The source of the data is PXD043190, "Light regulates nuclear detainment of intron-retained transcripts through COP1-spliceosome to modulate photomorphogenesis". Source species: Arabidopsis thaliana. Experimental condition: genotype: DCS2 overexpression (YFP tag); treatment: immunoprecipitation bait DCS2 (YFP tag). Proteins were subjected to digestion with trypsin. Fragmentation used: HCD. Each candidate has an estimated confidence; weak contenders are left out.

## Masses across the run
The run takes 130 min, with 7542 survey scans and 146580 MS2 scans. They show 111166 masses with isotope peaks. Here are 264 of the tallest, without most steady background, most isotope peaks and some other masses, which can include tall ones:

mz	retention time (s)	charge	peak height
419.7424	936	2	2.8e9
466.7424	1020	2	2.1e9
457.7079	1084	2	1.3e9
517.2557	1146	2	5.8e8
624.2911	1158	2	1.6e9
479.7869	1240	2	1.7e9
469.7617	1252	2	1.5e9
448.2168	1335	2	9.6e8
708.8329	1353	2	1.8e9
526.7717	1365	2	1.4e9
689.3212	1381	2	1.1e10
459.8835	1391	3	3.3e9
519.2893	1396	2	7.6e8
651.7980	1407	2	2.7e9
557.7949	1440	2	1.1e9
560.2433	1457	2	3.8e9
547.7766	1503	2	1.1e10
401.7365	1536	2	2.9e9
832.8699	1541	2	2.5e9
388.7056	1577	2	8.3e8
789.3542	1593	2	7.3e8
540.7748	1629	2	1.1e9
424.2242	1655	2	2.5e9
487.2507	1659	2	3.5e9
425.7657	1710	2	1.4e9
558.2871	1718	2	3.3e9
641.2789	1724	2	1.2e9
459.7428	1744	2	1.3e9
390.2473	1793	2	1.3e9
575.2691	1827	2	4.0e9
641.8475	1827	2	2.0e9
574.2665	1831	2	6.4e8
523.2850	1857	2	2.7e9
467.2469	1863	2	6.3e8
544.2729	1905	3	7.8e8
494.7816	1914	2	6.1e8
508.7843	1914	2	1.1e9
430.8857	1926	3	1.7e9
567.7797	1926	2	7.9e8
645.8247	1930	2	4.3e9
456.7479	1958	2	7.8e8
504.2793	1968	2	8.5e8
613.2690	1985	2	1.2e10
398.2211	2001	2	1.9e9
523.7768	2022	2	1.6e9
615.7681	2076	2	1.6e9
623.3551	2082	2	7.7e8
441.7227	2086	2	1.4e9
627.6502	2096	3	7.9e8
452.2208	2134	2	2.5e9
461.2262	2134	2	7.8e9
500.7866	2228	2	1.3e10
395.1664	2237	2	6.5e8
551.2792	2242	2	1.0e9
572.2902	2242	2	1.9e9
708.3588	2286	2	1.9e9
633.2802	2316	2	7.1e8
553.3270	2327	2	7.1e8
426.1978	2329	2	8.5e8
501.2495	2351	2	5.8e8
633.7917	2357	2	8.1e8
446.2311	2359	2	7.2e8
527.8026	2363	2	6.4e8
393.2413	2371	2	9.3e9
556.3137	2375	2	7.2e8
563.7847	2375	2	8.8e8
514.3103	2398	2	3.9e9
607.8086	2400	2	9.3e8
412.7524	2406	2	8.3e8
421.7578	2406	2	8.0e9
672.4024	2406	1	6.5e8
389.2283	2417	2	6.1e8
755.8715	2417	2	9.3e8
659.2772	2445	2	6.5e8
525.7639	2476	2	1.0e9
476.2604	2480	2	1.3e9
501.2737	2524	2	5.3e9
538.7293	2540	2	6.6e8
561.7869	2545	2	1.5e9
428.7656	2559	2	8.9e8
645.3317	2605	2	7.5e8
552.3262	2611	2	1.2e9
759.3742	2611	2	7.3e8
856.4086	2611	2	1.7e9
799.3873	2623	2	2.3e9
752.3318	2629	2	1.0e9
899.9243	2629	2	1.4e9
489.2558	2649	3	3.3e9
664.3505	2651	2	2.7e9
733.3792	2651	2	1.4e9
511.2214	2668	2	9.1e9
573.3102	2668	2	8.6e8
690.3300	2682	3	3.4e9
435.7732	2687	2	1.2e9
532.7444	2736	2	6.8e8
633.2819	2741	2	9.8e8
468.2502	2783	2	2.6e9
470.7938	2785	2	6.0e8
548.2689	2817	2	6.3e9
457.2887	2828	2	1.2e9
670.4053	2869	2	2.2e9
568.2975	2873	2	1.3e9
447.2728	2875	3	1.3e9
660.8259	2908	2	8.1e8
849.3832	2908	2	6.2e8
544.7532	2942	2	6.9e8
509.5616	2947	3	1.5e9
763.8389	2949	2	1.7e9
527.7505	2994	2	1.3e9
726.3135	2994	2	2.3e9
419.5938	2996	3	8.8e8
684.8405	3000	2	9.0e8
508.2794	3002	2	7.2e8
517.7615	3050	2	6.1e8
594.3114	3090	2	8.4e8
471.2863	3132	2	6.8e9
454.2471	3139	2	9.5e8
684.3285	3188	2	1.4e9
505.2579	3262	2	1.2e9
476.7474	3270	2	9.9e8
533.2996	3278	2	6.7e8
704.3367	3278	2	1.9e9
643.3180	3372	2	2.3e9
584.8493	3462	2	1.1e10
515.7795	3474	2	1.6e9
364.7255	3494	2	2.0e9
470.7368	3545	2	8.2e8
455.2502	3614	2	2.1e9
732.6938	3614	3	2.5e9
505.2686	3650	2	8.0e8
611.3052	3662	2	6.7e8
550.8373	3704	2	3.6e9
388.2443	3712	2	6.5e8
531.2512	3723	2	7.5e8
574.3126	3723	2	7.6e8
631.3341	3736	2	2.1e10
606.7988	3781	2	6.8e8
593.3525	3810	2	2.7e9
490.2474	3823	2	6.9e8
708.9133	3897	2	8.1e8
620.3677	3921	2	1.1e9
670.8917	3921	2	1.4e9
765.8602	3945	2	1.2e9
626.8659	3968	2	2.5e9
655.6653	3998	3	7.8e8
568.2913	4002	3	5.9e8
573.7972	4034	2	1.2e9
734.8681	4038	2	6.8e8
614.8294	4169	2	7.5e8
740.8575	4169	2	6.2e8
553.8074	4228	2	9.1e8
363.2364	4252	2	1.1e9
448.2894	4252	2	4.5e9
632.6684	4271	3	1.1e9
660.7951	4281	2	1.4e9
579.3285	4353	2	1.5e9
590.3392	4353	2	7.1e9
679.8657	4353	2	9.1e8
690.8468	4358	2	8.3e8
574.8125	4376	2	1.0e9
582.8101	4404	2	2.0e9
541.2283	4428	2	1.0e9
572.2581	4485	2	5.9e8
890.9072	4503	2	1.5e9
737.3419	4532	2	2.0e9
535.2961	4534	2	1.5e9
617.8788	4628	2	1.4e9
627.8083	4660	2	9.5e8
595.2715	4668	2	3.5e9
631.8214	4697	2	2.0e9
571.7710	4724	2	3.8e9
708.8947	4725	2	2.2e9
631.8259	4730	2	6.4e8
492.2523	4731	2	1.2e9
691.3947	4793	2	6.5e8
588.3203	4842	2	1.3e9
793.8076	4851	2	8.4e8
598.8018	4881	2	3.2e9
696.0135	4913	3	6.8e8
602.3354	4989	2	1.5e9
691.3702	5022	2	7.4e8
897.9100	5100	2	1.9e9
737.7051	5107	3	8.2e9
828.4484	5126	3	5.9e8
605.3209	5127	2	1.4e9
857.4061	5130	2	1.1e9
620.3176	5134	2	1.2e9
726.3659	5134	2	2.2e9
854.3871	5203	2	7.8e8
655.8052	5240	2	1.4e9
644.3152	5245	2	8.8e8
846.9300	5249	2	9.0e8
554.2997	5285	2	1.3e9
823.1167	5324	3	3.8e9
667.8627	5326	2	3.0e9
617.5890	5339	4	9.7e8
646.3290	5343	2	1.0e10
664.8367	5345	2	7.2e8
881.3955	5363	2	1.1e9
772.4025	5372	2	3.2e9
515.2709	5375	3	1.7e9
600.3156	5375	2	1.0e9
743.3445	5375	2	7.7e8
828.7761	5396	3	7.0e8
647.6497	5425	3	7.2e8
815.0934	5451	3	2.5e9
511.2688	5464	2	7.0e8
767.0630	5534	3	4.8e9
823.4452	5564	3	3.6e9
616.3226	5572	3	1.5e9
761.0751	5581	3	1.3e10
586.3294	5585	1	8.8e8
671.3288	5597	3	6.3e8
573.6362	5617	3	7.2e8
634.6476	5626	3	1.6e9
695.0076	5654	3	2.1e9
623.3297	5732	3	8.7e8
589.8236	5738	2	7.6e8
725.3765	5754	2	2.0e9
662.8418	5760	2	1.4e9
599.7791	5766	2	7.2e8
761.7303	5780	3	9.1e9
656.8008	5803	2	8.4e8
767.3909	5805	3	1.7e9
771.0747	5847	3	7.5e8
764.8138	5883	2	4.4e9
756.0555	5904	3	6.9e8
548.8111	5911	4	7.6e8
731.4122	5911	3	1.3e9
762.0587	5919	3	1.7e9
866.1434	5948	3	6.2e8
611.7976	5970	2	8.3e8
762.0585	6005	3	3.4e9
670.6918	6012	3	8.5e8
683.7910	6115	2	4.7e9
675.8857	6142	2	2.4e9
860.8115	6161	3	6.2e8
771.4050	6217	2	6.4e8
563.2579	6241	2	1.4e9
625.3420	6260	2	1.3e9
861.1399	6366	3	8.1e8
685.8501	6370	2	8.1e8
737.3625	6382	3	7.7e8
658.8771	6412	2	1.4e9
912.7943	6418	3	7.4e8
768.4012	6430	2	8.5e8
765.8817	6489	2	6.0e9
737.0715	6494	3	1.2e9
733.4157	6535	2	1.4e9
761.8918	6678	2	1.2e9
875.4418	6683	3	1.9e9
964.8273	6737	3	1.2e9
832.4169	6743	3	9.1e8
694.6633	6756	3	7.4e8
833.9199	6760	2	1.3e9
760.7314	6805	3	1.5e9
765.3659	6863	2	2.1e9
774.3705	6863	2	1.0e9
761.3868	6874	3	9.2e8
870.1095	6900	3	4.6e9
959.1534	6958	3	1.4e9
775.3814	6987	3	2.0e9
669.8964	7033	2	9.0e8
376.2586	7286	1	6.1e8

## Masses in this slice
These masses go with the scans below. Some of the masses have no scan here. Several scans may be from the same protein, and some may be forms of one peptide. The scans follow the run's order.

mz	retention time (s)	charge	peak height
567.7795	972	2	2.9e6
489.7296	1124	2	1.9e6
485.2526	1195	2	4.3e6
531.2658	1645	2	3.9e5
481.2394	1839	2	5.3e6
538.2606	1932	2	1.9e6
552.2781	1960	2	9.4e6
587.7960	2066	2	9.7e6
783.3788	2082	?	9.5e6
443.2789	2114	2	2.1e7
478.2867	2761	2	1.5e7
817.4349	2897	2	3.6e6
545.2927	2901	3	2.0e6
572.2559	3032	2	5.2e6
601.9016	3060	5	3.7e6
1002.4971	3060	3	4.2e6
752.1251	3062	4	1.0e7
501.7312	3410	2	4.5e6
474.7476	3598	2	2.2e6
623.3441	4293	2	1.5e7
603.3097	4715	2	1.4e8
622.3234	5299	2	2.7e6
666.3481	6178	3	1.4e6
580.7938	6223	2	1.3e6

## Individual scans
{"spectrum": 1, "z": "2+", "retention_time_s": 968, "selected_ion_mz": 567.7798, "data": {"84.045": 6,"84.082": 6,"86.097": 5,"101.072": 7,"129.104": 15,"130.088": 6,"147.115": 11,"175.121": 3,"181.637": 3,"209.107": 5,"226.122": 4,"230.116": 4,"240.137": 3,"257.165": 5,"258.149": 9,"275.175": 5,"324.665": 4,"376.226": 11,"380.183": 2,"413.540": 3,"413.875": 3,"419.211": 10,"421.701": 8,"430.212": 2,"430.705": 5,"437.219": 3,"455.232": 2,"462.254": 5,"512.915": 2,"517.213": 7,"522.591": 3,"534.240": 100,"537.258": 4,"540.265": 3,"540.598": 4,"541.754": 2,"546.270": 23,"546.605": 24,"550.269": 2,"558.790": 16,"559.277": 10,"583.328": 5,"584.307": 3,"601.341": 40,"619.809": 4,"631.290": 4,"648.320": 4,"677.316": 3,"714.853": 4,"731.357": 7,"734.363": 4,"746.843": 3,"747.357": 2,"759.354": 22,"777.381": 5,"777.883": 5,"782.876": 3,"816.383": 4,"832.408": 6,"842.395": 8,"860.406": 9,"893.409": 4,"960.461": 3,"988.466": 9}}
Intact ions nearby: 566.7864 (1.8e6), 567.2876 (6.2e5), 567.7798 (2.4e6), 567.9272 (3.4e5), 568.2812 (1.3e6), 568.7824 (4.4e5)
Peptide candidates:
1) RFDDPQTQK 99%
Peaks accounted for: 84.045: imm(Q-NH3), 84.082: imm(K-NH3), 101.072: imm(Q), 129.104: y1-H2O, 130.088: y1-NH3, 147.115: y1, 226.122: PQ internal, 230.116: QT internal, 257.165: y2-H2O, 258.149: y2-NH3, 275.175: y2, 376.226: y3, 380.183: b6++, 419.211: b3, 421.701: b7-H2O++, 430.705: b7++, 455.232: PQTQ internal, 517.213: b4-NH3, 534.240: b4, 558.790: prec-H2O++, 559.277: prec-NH3++, 583.328: y5-H2O, 601.341: y5, 631.290: b5, 731.357: a6, 759.354: b6, 832.408: a7, 842.395: b7-H2O, 860.406: b7, 960.461: y8-H2O, 988.466: b8

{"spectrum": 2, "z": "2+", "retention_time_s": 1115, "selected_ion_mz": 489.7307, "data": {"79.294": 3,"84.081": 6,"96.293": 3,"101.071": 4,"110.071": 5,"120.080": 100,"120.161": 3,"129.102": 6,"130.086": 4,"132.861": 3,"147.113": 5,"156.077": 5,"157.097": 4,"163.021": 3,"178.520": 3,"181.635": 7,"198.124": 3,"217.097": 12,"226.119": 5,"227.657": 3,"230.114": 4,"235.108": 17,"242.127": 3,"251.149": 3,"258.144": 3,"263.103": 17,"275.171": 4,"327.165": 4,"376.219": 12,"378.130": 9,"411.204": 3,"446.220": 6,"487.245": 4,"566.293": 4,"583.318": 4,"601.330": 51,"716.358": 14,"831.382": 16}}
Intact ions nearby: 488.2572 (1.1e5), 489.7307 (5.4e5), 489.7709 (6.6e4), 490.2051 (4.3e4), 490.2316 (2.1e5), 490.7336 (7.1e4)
Relative to scan 1, the neutral mass is about 156.10 Da lighter. The peaks in common include scan 1's y1, y2, y3 and y5.
Peptide candidates:
1) FDDPQTQK 99%
Peaks accounted for: 84.081: imm(K-NH3), 101.071: imm(Q), 120.080: imm(F), 129.102: y1-H2O, 130.086: y1-NH3, 147.113: y1, 198.124: PQ-CO internal, 226.119: PQ internal, 230.114: QT internal, 235.108: a2, 258.144: y2-NH3, 263.103: b2, 275.171: y2, 327.165: PQT internal, 376.219: y3, 378.130: b3, 583.318: y5-H2O, 601.330: y5, 716.358: y6, 831.382: y7

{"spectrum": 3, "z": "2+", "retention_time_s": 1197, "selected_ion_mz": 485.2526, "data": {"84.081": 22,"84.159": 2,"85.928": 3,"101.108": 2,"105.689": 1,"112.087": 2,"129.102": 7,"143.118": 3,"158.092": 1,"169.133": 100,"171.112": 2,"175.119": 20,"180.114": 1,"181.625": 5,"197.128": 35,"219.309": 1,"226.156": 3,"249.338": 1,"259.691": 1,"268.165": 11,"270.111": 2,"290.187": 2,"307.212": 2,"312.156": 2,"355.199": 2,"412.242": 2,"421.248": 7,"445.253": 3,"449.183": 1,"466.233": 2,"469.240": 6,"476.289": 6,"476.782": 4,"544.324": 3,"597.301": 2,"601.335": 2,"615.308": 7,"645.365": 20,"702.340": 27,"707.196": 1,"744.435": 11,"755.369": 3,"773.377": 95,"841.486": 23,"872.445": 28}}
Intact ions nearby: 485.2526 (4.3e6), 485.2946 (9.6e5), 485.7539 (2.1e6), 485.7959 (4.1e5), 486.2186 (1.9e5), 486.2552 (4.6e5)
Peptide candidates:
1) PVASEPVDR 99%
Peaks accounted for: 112.087: imm(R-NH3), 143.118: VA-CO internal, 158.092: y1-NH3, 169.133: a2, 171.112: VA internal, 175.119: y1, 197.128: b2, 268.165: b3, 312.156: PVD internal, 355.199: b4, 466.233: b5-H2O, 469.240: y4-NH3, 597.301: y5-H2O, 615.308: y5, 702.340: y6, 755.369: y7-H2O, 773.377: y7, 872.445: y8

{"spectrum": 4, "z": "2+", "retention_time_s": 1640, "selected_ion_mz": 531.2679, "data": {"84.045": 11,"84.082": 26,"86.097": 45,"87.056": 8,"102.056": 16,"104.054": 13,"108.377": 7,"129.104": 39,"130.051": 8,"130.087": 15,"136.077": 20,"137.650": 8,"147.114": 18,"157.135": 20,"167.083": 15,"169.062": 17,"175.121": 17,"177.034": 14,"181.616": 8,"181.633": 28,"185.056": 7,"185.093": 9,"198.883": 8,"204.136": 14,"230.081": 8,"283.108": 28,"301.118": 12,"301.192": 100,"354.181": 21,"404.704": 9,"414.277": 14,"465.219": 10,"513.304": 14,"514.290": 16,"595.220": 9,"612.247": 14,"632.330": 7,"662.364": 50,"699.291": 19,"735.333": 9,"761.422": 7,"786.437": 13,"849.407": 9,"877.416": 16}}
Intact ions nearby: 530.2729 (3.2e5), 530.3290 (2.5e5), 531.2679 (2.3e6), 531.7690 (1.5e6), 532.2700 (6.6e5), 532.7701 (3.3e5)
Peptide candidates:
1) EGNVTM(+15.99)IPGK 99%
Peaks accounted for: 84.045: imm(E-H2O), 84.082: imm(K-NH3), 86.097: imm(L/I), 87.056: imm(N), 102.056: a1, 104.054: imm(M), 129.104: y1-H2O, 130.087: y1-NH3, 147.114: y1, 169.062: b2-H2O, 204.136: y2, 283.108: b3-H2O, 301.118: b3, 301.192: y3, 414.277: y4, 662.364: y6

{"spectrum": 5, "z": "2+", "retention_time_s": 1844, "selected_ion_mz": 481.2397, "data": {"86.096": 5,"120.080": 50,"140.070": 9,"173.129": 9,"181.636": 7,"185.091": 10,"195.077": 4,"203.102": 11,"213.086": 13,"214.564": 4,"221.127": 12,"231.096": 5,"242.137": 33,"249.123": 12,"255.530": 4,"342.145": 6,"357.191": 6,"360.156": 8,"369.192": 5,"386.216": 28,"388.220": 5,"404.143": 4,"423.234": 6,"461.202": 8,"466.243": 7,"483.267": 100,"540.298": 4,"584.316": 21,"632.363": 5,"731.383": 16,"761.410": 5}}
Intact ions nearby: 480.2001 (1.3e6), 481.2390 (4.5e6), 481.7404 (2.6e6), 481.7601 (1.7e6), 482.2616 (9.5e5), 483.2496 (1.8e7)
Peptide candidates:
1) ETFTPPGGR 99%
Peaks accounted for: 120.080: imm(F), 203.102: a2, 213.086: b2-H2O, 221.127: TF-CO internal, 231.096: b2, 242.137: y5++, 249.123: TF internal, 357.191: y7-H2O++, 360.156: b3-H2O, 386.216: y4, 461.202: b4-H2O, 466.243: y5-NH3, 483.267: y5, 584.316: y6, 731.383: y7

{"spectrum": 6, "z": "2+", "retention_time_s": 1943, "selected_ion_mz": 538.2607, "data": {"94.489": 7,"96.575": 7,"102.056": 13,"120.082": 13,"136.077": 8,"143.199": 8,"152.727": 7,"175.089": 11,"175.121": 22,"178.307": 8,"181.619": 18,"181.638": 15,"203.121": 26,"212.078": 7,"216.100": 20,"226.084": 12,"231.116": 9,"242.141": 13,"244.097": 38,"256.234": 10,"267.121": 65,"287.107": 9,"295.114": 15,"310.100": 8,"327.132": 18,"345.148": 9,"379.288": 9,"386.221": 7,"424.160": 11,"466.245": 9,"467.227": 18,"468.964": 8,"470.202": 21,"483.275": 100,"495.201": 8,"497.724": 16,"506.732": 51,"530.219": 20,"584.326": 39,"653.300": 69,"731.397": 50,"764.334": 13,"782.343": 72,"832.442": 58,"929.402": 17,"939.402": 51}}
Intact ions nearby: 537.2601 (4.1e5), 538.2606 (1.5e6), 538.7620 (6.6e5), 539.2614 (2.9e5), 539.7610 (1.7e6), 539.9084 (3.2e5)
Relative to scan 5, the neutral mass is about 114.04 Da heavier. The peaks in common include that scan's y4, y5, y5++, y6 and y7.
Peptide candidates:
1) NETFTPPGGR 99%
Peaks accounted for: 102.056: imm(E), 120.082: imm(F), 175.121: y1, 216.100: a2, 226.084: b2-H2O, 242.141: y5++, 244.097: b2, 327.132: b3-H2O, 345.148: b3, 386.221: y4, 466.245: y5-NH3, 483.275: y5, 584.326: y6, 731.397: y7, 832.442: y8

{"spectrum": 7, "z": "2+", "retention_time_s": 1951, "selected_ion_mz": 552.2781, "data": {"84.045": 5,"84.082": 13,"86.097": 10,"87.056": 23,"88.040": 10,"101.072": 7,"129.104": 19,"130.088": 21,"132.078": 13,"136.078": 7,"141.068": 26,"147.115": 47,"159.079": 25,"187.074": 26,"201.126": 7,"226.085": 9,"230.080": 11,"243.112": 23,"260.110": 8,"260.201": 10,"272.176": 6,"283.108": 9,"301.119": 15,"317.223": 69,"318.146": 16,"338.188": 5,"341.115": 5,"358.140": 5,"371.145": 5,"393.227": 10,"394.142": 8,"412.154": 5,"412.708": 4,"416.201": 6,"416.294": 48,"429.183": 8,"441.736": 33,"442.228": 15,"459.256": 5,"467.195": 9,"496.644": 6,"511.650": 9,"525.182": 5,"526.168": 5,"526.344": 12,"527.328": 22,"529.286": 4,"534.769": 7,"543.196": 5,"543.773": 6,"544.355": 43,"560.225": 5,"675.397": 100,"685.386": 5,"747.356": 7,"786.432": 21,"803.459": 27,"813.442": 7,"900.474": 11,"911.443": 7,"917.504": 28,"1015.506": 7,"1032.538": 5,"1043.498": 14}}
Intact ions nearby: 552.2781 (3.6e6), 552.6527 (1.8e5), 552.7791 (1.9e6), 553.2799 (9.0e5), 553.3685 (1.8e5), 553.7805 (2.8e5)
Peptide candidates:
1) ADNQMQVGIK 99%
Peaks accounted for: 84.045: imm(Q-NH3), 84.082: imm(K-NH3), 86.097: imm(L/I), 87.056: imm(N), 88.040: imm(D), 101.072: imm(Q), 129.104: y1-H2O, 130.088: y1-NH3, 147.115: y1, 159.079: a2, 187.074: b2, 230.080: DN internal, 243.112: NQ internal, 260.110: QM internal, 260.201: y2, 283.108: b3-H2O, 301.119: b3, 317.223: y3, 358.140: DNQ internal, 412.154: b4-NH3, 416.201: MQVG internal, 416.294: y4, 429.183: b4, 459.256: y8++, 527.328: y5-NH3, 543.196: b5-NH3, 543.773: prec-NH3++, 544.355: y5, 560.225: b5, 675.397: y6, 786.432: y7-NH3, 803.459: y7, 900.474: y8-NH3, 917.504: y8, 1015.506: y9-NH3, 1032.538: y9

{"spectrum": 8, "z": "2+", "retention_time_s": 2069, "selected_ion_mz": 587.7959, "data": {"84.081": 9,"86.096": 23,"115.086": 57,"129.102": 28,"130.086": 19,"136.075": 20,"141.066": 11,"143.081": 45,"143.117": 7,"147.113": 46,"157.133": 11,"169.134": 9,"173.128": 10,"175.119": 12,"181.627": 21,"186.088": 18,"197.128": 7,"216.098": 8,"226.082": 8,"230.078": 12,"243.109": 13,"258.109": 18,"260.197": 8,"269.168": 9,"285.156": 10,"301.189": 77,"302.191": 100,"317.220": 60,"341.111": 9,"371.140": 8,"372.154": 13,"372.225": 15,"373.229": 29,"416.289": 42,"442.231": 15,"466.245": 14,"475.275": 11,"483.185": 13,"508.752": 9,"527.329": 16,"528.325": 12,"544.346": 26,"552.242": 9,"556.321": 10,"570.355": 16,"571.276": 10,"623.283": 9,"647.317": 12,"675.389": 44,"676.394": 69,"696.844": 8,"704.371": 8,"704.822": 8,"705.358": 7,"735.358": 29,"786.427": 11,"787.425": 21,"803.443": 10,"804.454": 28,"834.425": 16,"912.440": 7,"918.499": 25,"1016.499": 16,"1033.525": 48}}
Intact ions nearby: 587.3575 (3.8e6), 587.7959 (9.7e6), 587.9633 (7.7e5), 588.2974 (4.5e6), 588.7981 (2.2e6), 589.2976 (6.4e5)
Relative to scan 7, this peptide measures about 71.04 Da heavier. Recurring here: that scan's y1, y2, y3, y4, y5, y6 and y7. Shifted by that mass: that scan's b2 to 258.109 (b3 here), b3 to 372.154 (b4 here).
Peptide candidates:
1) AADNQMQVGIK 99%
Peaks accounted for: 84.081: imm(K-NH3), 86.096: imm(L/I), 115.086: a2, 129.102: y1-H2O, 130.086: y1-NH3, 143.081: b2, 147.113: y1, 258.109: b3, 260.197: y2, 285.156: QVG internal, 317.220: y3, 372.154: b4, 416.289: y4, 483.185: b5-NH3, 527.329: y5-NH3, 544.346: y5, 675.389: y6, 786.427: y7-NH3, 803.443: y7

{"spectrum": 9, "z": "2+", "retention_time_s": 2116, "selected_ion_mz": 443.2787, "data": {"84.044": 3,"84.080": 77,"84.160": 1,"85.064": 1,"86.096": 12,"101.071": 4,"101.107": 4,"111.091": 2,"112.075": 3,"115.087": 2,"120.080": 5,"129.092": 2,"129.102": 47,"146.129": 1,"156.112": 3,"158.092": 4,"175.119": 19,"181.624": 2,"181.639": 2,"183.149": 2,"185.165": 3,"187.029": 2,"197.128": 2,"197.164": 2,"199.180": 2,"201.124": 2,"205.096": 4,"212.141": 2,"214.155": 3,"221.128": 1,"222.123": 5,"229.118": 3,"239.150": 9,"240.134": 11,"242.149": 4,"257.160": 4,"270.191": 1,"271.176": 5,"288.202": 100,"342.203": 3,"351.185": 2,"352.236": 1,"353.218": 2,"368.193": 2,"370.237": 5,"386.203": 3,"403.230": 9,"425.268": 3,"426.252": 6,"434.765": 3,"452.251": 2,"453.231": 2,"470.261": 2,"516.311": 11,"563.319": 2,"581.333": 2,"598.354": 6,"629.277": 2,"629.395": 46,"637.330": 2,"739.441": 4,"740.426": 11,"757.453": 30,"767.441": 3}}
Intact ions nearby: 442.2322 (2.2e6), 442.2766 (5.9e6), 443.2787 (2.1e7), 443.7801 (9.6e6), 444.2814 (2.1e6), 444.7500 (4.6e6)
Peptide candidates:
1) KQLIDLR 65%
2) KQIIDIR 30%
Peaks accounted for under the best match: 84.044: imm(Q-NH3), 84.080: imm(K-NH3), 86.096: imm(L/I), 101.071: imm(Q), 101.107: a1, 158.092: y1-NH3, 175.119: y1, 201.124: ID-CO internal, 214.155: QL-CO internal, 229.118: ID internal, 239.150: b2-H2O, 240.134: b2-NH3, 242.149: QL internal, 257.160: b2, 270.191: y2-H2O, 271.176: y2-NH3, 288.202: y2, 342.203: LID internal, 352.236: b3-H2O, 353.218: b3-NH3, 386.203: y3-NH3, 403.230: y3, 434.765: prec-NH3++, 470.261: QLID internal, 516.311: y4, 598.354: b5, 629.395: y5, 739.441: y6-H2O, 740.426: y6-NH3, 757.453: y6

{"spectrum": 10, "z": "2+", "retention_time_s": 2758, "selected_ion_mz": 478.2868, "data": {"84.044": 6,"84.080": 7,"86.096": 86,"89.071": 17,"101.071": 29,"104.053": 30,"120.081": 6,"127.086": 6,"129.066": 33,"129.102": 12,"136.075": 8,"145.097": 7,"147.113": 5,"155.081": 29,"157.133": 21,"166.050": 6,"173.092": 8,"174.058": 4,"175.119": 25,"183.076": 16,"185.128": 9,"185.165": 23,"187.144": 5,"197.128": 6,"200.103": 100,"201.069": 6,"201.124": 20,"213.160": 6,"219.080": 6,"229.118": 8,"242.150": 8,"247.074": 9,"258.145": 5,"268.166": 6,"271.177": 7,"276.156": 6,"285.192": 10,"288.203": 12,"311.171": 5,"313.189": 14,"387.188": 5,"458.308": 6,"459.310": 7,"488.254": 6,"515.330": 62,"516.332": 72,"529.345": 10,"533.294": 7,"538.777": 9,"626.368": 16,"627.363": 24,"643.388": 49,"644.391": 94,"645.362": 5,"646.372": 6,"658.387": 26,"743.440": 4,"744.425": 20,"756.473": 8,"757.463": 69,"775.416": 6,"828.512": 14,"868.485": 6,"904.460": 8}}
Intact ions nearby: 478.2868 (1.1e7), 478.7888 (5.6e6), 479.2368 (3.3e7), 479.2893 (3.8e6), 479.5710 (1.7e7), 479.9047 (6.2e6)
Peptide candidates:
1) GAAIQGGILR 50%
2) GAALQGGILR 50%
Peaks accounted for under the best match: 84.044: imm(Q-NH3), 86.096: imm(L/I), 101.071: a2, 129.066: b2, 175.119: y1, 200.103: b3, 271.177: y2-NH3, 285.192: a4, 288.203: y2, 313.189: b4, 458.308: y4, 515.330: y5, 643.388: y6, 756.473: y7

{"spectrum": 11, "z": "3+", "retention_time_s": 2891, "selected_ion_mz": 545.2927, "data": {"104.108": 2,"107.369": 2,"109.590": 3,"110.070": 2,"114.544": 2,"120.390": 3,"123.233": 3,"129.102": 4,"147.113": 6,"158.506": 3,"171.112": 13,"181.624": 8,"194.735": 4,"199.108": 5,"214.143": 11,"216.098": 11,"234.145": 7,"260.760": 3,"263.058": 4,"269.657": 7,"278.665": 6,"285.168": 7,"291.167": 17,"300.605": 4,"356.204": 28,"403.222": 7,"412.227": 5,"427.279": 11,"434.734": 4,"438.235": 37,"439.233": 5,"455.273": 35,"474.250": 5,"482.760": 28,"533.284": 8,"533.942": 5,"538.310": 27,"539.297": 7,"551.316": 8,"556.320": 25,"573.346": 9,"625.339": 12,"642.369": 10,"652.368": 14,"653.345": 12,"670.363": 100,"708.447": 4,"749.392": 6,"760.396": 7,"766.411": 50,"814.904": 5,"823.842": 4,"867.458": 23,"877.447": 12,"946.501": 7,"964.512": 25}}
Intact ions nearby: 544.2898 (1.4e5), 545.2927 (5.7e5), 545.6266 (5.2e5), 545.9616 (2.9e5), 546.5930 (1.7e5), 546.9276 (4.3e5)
Peptide candidates:
1) RQAVTNPTNTIFGSK 99%
Peaks accounted for: 129.102: y1-H2O, 147.113: y1, 171.112: AV internal, 199.108: PT internal, 216.098: TN internal, 234.145: y2, 269.657: b5-H2O++, 278.665: b5++, 285.168: b2, 291.167: y3, 356.204: b3, 427.279: a4, 434.734: b8++, 438.235: y4, 455.273: b4, 474.250: y9-NH3++, 482.760: y9++, 538.310: b5-H2O, 551.316: y5, 556.320: b5, 642.369: a6, 652.368: y6, 670.363: b6, 766.411: y7, 867.458: y8, 946.501: y9-H2O, 964.512: y9

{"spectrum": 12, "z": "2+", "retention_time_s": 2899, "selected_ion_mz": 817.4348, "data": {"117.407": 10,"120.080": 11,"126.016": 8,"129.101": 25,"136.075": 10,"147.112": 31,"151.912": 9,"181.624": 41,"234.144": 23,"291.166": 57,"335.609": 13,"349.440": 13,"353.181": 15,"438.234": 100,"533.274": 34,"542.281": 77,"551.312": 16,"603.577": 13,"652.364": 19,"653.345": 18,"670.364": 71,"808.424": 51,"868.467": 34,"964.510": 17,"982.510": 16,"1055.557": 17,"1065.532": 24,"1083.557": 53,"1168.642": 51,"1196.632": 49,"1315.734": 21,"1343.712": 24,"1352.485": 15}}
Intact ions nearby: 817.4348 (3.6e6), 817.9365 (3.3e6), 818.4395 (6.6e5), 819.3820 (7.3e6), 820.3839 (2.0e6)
Same neutral mass as scan 11, in a different charge state and at about the same time. The peaks in common include that scan's b6, y1, y2, y3, y4, y5, y6 and y9.
Peptide candidates:
1) RQAVTNPTNTIFGSK 99%
Peaks accounted for: 120.080: imm(F), 129.101: y1-H2O, 147.112: y1, 234.144: y2, 291.166: y3, 438.234: y4, 533.274: b10-H2O++, 542.281: b10++, 551.312: y5, 652.364: y6, 653.345: b6-NH3, 670.364: b6, 808.424: prec-H2O++, 868.467: b8, 964.510: y9, 982.510: b9, 1055.557: a10, 1065.532: b10-H2O, 1083.557: b10, 1168.642: a11, 1196.632: b11, 1343.712: b12

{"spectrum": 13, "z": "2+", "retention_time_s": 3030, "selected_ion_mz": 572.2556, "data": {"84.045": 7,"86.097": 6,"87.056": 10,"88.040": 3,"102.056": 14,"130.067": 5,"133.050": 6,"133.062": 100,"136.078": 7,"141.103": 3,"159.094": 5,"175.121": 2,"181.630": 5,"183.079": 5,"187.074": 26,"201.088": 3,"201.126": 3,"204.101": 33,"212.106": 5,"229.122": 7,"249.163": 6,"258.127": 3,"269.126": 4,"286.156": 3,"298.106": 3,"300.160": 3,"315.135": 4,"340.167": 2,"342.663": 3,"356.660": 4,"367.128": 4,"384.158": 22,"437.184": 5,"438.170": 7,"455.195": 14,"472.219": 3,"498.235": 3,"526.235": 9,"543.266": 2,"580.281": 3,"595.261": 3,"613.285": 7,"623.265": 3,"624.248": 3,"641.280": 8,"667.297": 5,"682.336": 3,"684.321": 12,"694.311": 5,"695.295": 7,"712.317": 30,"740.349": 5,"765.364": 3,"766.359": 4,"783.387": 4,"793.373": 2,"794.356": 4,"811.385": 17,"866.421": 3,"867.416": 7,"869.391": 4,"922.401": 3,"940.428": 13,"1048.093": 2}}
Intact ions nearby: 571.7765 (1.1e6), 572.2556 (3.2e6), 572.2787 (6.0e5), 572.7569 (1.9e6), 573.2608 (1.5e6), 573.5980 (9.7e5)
Peptide candidates:
1) APNGDAWVEAN 99%
Peaks accounted for: 84.045: imm(E-H2O), 87.056: imm(N), 88.040: imm(D), 102.056: imm(E), 133.062: y1, 141.103: a2, 159.094: imm(W), 183.079: EA-H2O internal, 187.074: y2-NH3, 201.088: EA internal, 201.126: VE-CO internal, 204.101: y2, 212.106: PN internal, 229.122: VE internal, 258.127: AW internal, 269.126: PNG internal, 300.160: VEA internal, 315.135: y3-H2O, 340.167: b4, 384.158: PNGD internal, 437.184: b5-H2O, 438.170: b5-NH3, 455.195: b5, 498.235: a6, 526.235: b6, 641.280: PNGDAW internal, 684.321: a7, 694.311: b7-H2O, 695.295: b7-NH3, 712.317: b7, 783.387: a8, 793.373: b8-H2O, 794.356: b8-NH3, 811.385: b8, 940.428: b9

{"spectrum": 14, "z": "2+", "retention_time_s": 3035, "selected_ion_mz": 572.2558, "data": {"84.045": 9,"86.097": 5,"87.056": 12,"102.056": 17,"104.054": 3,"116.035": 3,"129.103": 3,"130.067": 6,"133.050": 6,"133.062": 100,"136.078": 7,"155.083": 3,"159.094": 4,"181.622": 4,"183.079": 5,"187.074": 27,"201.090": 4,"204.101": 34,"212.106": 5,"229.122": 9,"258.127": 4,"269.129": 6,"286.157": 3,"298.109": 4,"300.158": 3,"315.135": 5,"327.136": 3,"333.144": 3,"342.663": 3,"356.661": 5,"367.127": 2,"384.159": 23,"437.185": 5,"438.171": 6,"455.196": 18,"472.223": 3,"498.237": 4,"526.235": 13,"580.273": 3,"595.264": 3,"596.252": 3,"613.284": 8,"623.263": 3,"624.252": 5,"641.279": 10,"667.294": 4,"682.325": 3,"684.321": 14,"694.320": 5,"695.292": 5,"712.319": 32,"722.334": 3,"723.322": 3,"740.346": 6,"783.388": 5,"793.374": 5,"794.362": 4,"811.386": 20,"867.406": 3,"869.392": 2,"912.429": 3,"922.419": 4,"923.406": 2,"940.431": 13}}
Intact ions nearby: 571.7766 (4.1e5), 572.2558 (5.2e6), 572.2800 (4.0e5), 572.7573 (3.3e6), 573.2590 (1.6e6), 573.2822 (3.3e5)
Same precursor as scan 13 and at about the same time. Recurring here: that scan's b5, b6, b7, b8, b9, y1 and y2.
Peptide candidates:
1) APNGDAWVEAN 99%
Peaks accounted for: 84.045: imm(E-H2O), 87.056: imm(N), 102.056: imm(E), 116.035: y1-NH3, 133.062: y1, 159.094: imm(W), 183.079: EA-H2O internal, 187.074: y2-NH3, 201.090: EA internal, 204.101: y2, 212.106: PN internal, 229.122: VE internal, 258.127: AW internal, 269.129: PNG internal, 286.157: WV internal, 300.158: VEA internal, 315.135: y3-H2O, 333.144: y3, 384.159: PNGD internal, 437.185: b5-H2O, 438.171: b5-NH3, 455.196: b5, 498.237: a6, 526.235: b6, 641.279: PNGDAW internal, 684.321: a7, 695.292: b7-NH3, 712.319: b7, 783.388: a8, 793.374: b8-H2O, 794.362: b8-NH3, 811.386: b8, 922.419: b9-H2O, 923.406: b9-NH3, 940.431: b9

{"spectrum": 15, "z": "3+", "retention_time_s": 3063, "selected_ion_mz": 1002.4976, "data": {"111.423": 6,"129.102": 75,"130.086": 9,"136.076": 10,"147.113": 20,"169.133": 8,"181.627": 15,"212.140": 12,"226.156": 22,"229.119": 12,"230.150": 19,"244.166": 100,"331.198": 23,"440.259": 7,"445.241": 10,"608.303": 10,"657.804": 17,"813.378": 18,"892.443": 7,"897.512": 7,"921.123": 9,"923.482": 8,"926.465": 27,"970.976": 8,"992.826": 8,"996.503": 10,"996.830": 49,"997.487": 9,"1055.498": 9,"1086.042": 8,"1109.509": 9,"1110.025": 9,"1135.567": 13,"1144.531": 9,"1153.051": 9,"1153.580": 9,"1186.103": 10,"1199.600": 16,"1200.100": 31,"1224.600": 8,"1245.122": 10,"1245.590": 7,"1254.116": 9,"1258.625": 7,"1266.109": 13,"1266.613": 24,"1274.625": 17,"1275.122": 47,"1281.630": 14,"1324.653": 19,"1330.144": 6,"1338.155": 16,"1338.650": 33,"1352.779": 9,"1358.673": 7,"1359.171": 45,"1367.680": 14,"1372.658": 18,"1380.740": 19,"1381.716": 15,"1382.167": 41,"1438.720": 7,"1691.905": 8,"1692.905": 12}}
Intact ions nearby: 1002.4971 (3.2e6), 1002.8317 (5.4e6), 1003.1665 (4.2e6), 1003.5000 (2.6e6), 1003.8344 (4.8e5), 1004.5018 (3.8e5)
Peptide candidates:
1) LDTKPVSRPVASEPVDREYEEYNSPK 90%
Peaks accounted for: 129.102: y1-H2O, 130.086: y1-NH3, 136.076: imm(Y), 147.113: y1, 212.140: TK-H2O internal, 226.156: y2-H2O, 229.119: b2, 230.150: TK internal, 244.166: y2, 331.198: y3, 440.259: b8-H2O++, 445.241: y4, 608.303: y5, 657.804: y10++, 813.378: y13++, 897.512: b8, 926.465: y24+++, 996.503: prec-H2O+++, 996.830: prec-NH3+++, 1199.600: b21++, 1200.100: b21++ iso1, 1266.109: y22-NH3++, 1266.613: y22-NH3++ iso1, 1274.625: y22++, 1275.122: y22++ iso1, 1330.144: y23-NH3++, 1338.155: b23++, 1338.650: y23++, 1372.658: b24-H2O++, 1380.740: b13, 1691.905: b16, 1692.905: b16 iso1

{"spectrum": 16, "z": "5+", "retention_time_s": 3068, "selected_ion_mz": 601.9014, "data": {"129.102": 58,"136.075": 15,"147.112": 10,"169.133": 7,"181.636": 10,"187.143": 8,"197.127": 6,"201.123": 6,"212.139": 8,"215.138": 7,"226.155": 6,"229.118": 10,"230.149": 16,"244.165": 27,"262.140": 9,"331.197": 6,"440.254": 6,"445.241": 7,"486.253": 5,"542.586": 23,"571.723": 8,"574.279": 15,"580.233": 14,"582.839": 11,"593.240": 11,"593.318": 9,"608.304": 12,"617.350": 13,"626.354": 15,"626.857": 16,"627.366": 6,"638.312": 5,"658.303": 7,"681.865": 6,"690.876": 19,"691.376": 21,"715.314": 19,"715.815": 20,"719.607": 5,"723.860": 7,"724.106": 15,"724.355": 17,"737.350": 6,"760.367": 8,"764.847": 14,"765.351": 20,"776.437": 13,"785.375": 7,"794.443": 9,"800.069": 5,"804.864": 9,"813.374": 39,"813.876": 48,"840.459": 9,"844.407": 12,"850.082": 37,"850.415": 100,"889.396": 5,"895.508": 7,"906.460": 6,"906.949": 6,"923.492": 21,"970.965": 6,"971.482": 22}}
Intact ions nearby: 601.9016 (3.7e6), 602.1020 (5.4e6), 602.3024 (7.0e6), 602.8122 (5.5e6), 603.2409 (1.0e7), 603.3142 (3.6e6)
Same neutral mass as scan 15, in a different charge state and at about the same time. Shared peaks include that scan's b2, y1, y2, y3, y4, y5 and y13++.
Peptide candidates:
1) LDTKPVSRPVASEPVDREYEEYNSPK 99%
Peaks accounted for: 129.102: y1-H2O, 136.075: imm(Y), 147.112: y1, 201.123: a2, 226.155: y2-H2O, 229.118: b2, 244.165: y2, 331.197: y3, 440.254: b4-H2O, 445.241: y4, 542.586: y13+++, 582.839: b11++, 608.304: y5, 617.350: b12-H2O++, 626.354: b12++, 626.857: b12++ iso1, 681.865: b13-H2O++, 690.876: b13++, 691.376: b13++ iso1, 715.314: y11++, 715.815: y11++ iso1, 737.350: y6, 764.847: y12++, 765.351: y12++ iso1, 800.069: b21+++, 804.864: y13-NH3++, 813.374: y13++, 813.876: y13++ iso1, 850.082: y22+++, 850.415: y22+++ iso1

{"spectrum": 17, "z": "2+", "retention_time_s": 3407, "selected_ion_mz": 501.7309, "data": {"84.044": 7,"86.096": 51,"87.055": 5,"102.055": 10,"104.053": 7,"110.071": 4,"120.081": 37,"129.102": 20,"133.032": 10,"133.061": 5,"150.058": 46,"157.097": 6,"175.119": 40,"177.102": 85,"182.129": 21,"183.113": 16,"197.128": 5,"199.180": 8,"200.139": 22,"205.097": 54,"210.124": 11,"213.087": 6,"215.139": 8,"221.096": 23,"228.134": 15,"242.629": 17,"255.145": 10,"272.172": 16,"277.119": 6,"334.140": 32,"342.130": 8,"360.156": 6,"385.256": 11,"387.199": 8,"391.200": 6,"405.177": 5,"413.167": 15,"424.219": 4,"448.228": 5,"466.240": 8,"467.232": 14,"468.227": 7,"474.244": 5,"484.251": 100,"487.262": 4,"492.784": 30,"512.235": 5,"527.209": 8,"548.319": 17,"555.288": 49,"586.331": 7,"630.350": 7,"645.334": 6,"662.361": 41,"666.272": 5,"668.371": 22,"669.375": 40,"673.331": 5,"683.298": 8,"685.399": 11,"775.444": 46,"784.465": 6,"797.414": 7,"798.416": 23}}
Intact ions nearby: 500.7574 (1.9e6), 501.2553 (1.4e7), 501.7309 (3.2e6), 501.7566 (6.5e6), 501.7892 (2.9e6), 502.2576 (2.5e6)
Peptide candidates:
1) GVNPDEAVAM 80%
Peaks accounted for: 84.044: imm(E-H2O), 87.055: imm(N), 102.055: imm(E), 104.053: imm(M), 129.102: a2, 150.058: y1, 157.097: b2, 221.096: y2, 391.200: y4, 666.272: b7-NH3, 683.298: b7

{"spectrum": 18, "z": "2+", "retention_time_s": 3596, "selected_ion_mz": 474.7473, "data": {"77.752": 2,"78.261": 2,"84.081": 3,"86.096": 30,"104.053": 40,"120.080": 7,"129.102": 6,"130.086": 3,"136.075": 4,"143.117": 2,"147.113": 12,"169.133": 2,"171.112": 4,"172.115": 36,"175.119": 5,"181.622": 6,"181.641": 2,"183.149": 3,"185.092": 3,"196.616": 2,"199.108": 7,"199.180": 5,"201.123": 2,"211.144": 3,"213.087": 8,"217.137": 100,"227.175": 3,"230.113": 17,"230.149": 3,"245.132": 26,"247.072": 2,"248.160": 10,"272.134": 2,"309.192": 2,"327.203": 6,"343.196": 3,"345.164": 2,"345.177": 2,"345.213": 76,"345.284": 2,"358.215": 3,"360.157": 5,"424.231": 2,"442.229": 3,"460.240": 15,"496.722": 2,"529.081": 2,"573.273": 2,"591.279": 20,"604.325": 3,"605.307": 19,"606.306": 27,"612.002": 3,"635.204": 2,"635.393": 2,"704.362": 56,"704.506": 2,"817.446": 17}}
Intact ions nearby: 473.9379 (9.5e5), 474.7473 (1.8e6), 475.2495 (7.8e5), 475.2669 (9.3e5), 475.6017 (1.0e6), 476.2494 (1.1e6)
Peptide candidates:
1) MLLMDPTK 99%
Peaks accounted for: 84.081: imm(K-NH3), 86.096: imm(L/I), 104.053: imm(M), 129.102: y1-H2O, 130.086: y1-NH3, 147.113: y1, 171.112: PT-CO internal, 185.092: DP-CO internal, 199.108: PT internal, 199.180: LL-CO internal, 213.087: DP internal, 217.137: a2, 227.175: LL internal, 230.149: y2-H2O, 245.132: b2, 248.160: y2, 327.203: y3-H2O, 345.213: y3, 358.215: b3, 360.157: LMD internal, 442.229: y4-H2O, 460.240: y4, 573.273: y5-H2O, 591.279: y5, 704.362: y6, 817.446: y7

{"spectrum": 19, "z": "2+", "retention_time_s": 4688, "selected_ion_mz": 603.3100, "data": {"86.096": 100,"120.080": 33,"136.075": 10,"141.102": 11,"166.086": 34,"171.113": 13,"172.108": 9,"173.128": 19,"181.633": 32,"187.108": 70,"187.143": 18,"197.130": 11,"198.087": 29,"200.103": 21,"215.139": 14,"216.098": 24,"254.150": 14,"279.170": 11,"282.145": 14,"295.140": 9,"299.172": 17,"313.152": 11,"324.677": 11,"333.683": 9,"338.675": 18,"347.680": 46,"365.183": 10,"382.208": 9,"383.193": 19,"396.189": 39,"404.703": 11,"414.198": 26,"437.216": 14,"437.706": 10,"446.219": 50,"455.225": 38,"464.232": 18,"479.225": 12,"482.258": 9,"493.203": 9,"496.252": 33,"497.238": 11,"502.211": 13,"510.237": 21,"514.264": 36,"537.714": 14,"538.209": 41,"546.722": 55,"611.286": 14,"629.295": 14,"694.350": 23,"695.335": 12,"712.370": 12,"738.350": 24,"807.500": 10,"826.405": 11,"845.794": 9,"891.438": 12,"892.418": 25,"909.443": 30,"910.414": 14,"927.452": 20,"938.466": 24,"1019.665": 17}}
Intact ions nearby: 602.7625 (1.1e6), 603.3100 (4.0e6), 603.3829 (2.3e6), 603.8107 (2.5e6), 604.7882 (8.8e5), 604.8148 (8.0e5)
Peptide candidates:
1) QAVTNPTNTIF 99%
Peaks accounted for: 86.096: imm(L/I), 120.080: imm(F), 166.086: y1, 172.108: a2, 200.103: b2, 279.170: y2, 282.145: b3-NH3, 295.140: TNP-H2O internal, 299.172: b3, 313.152: TNP internal, 382.208: b4-H2O, 383.193: b4-NH3, 414.198: TNPT internal, 496.252: b5-H2O, 497.238: b5-NH3, 514.264: b5, 694.350: b7-H2O, 695.335: b7-NH3, 826.405: b8, 909.443: b9-H2O, 927.452: b9

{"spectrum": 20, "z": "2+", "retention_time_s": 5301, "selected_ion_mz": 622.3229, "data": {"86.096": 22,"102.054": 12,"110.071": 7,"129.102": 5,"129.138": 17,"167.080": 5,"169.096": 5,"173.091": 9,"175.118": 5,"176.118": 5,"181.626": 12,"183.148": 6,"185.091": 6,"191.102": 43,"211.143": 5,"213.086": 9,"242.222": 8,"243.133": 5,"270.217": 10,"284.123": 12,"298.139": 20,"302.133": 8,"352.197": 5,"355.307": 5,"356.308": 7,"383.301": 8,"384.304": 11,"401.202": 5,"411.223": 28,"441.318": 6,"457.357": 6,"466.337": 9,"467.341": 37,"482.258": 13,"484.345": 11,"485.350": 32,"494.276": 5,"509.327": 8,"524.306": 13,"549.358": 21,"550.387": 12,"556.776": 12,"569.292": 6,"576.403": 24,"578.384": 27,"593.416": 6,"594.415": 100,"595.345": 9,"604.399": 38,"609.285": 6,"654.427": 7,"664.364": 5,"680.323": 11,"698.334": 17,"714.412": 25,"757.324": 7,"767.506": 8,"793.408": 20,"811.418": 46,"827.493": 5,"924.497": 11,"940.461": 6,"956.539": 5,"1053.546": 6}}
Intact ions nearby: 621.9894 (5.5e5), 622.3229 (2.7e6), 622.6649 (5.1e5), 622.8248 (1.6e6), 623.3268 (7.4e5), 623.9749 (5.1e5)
Peptide candidates:
1) IPAEIASEIETA 99%
Peaks accounted for: 86.096: imm(L/I), 102.054: imm(E), 173.091: y2-H2O, 183.148: a2, 191.102: y2, 211.143: b2, 298.139: PAE internal, 302.133: y3-H2O, 401.202: EIAS internal, 411.223: b4, 482.258: PAEIA internal, 524.306: b5, 569.292: PAEIAS internal, 595.345: b6, 664.364: b7-H2O, 793.408: b8-H2O, 811.418: b8, 924.497: b9, 1053.546: b10

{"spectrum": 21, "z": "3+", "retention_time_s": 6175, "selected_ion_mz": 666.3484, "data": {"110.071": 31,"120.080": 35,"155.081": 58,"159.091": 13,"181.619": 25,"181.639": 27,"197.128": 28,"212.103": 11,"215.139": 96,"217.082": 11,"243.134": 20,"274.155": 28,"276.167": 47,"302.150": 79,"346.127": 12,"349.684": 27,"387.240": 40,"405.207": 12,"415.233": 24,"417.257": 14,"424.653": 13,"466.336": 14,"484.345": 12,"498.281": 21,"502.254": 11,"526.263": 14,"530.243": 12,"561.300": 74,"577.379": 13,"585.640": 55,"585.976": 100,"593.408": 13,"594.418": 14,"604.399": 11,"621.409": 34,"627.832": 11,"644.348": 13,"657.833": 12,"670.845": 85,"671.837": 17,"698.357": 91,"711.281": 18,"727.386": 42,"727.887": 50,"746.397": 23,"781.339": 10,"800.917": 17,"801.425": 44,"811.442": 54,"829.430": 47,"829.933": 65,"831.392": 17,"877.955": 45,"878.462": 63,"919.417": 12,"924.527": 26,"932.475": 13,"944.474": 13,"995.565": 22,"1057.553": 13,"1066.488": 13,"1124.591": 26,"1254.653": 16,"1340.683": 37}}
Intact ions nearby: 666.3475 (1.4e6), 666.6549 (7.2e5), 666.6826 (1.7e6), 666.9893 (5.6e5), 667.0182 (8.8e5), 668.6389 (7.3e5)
Peptide candidates:
1) ELPGFISEEALLHGVETR 99%
Peaks accounted for: 110.071: imm(H), 120.080: imm(F), 155.081: PG internal, 215.139: a2, 217.082: SE internal, 243.134: b2, 276.167: y2, 302.150: PGF internal, 346.127: SEE internal, 349.684: y6++, 405.207: y3, 415.233: LPGF internal, 498.281: y9++, 526.263: b5-H2O, 561.300: y5, 585.640: y16+++, 585.976: y16+++ iso1, 670.845: y12++, 698.357: y6, 727.386: y13++, 727.887: y13++ iso1, 800.917: y14++, 811.442: y7, 829.430: y15++, 829.933: y15++ iso1, 877.955: y16++, 878.462: y16++ iso1, 924.527: y8, 995.565: y9, 1340.683: y12

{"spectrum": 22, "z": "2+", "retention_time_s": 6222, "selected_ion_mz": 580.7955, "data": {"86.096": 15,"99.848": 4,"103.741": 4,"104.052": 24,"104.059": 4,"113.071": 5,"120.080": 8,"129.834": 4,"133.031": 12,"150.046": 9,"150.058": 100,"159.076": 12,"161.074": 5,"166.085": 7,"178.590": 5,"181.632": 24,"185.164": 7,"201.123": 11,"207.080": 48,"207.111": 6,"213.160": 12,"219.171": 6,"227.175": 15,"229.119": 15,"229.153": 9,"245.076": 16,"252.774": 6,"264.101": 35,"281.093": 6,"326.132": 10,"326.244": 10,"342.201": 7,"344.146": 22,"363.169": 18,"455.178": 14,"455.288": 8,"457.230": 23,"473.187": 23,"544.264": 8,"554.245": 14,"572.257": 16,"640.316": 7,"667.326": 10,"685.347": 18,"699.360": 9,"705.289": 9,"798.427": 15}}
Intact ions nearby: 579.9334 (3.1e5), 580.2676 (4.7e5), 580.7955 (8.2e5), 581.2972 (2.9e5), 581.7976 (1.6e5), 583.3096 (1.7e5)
Peptide candidates:
1) EVDEVLLVGGM 99%
Peaks accounted for: 86.096: imm(L/I), 104.052: imm(M), 150.058: y1, 185.164: VL-CO internal, 201.123: a2, 207.080: y2, 213.160: VL internal, 227.175: LL internal, 229.119: b2, 245.076: DE internal, 264.101: y3, 326.132: b3-H2O, 326.244: VLL internal, 342.201: EVL internal, 344.146: b3, 363.169: y4, 455.178: b4-H2O, 455.288: EVLL internal, 457.230: DEVL internal, 473.187: b4, 544.264: a5, 554.245: b5-H2O, 572.257: b5, 667.326: b6-H2O, 685.347: b6, 798.427: b7

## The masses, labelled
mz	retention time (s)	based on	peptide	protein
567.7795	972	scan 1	RFDDPQTQK	HSP70-9
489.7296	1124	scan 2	FDDPQTQK	HSP70-9 (or a close relative)
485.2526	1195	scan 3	PVASEPVDR	LIR1
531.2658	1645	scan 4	EGNVTM(+15.99)IPGK	Uncharacterized protein AT4g32930 (O82636)
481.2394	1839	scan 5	ETFTPPGGR	Uncharacterized protein AT4g32930 (O82636)
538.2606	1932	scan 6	NETFTPPGGR	Uncharacterized protein AT4g32930 (O82636)
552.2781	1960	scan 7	ADNQMQVGIK	HSP70-9
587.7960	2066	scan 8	AADNQMQVGIK	HSP70-9
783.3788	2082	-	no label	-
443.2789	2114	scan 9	KQLIDLR (I or L uncertain)	HSP70-9 (or a close relative)
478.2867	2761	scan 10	GAAIQGGILR (I or L uncertain)	HSP70-9 (or a close relative)
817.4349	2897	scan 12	RQAVTNPTNTIFGSK	HSP70-9
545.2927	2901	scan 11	RQAVTNPTNTIFGSK	HSP70-9
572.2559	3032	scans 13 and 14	APNGDAWVEAN	HSP70-9 (or a close relative)
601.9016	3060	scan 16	LDTKPVSRPVASEPVDREYEEYNSPK	LIR1
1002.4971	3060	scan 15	LDTKPVSRPVASEPVDREYEEYNSPK	LIR1
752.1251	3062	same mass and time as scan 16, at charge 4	LDTKPVSRPVASEPVDREYEEYNSPK	LIR1
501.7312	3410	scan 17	GVNPDEAVAM (uncertain)	HSP70-9 (or a close relative), if the peptide is right
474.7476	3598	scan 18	MLLMDPTK	CDKA-1
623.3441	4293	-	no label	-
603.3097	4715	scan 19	QAVTNPTNTIF	HSP70-9
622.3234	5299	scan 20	IPAEIASEIETA	HSP70-9
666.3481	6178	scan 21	ELPGFISEEALLHGVETR	hypothetical protein (A0A7G2F241)
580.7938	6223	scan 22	EVDEVLLVGGM	HSP70-9 (or a close relative)

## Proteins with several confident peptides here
- Scans 1, 2, 7, 8, 9, 10, 11, 12, 13, 14, 19, 20 and 22: 11 peptides of Heat shock 70 kDa protein 9, mitochondrial (HSP70-9, Q8GUM2). These scans cover residues 106-120, 126-134, 146-156, 377-387, 418-427, 473-483, 574-580 and 601-612 of its 682 residues. 5 of the peptides could also come from a close relative. Scan 17 may belong here too.
- Scans 3, 15 and 16: 2 peptides of Light-regulated protein 1, chloroplastic (LIR1, Q96500). These scans cover residues 91-116 of its 141 residues.
- Scans 4, 5 and 6: 3 peptides of Uncharacterized protein AT4g32930 (At4g32930, O82636). These scans cover residues 67-76 and 91-100 of its 181 residues.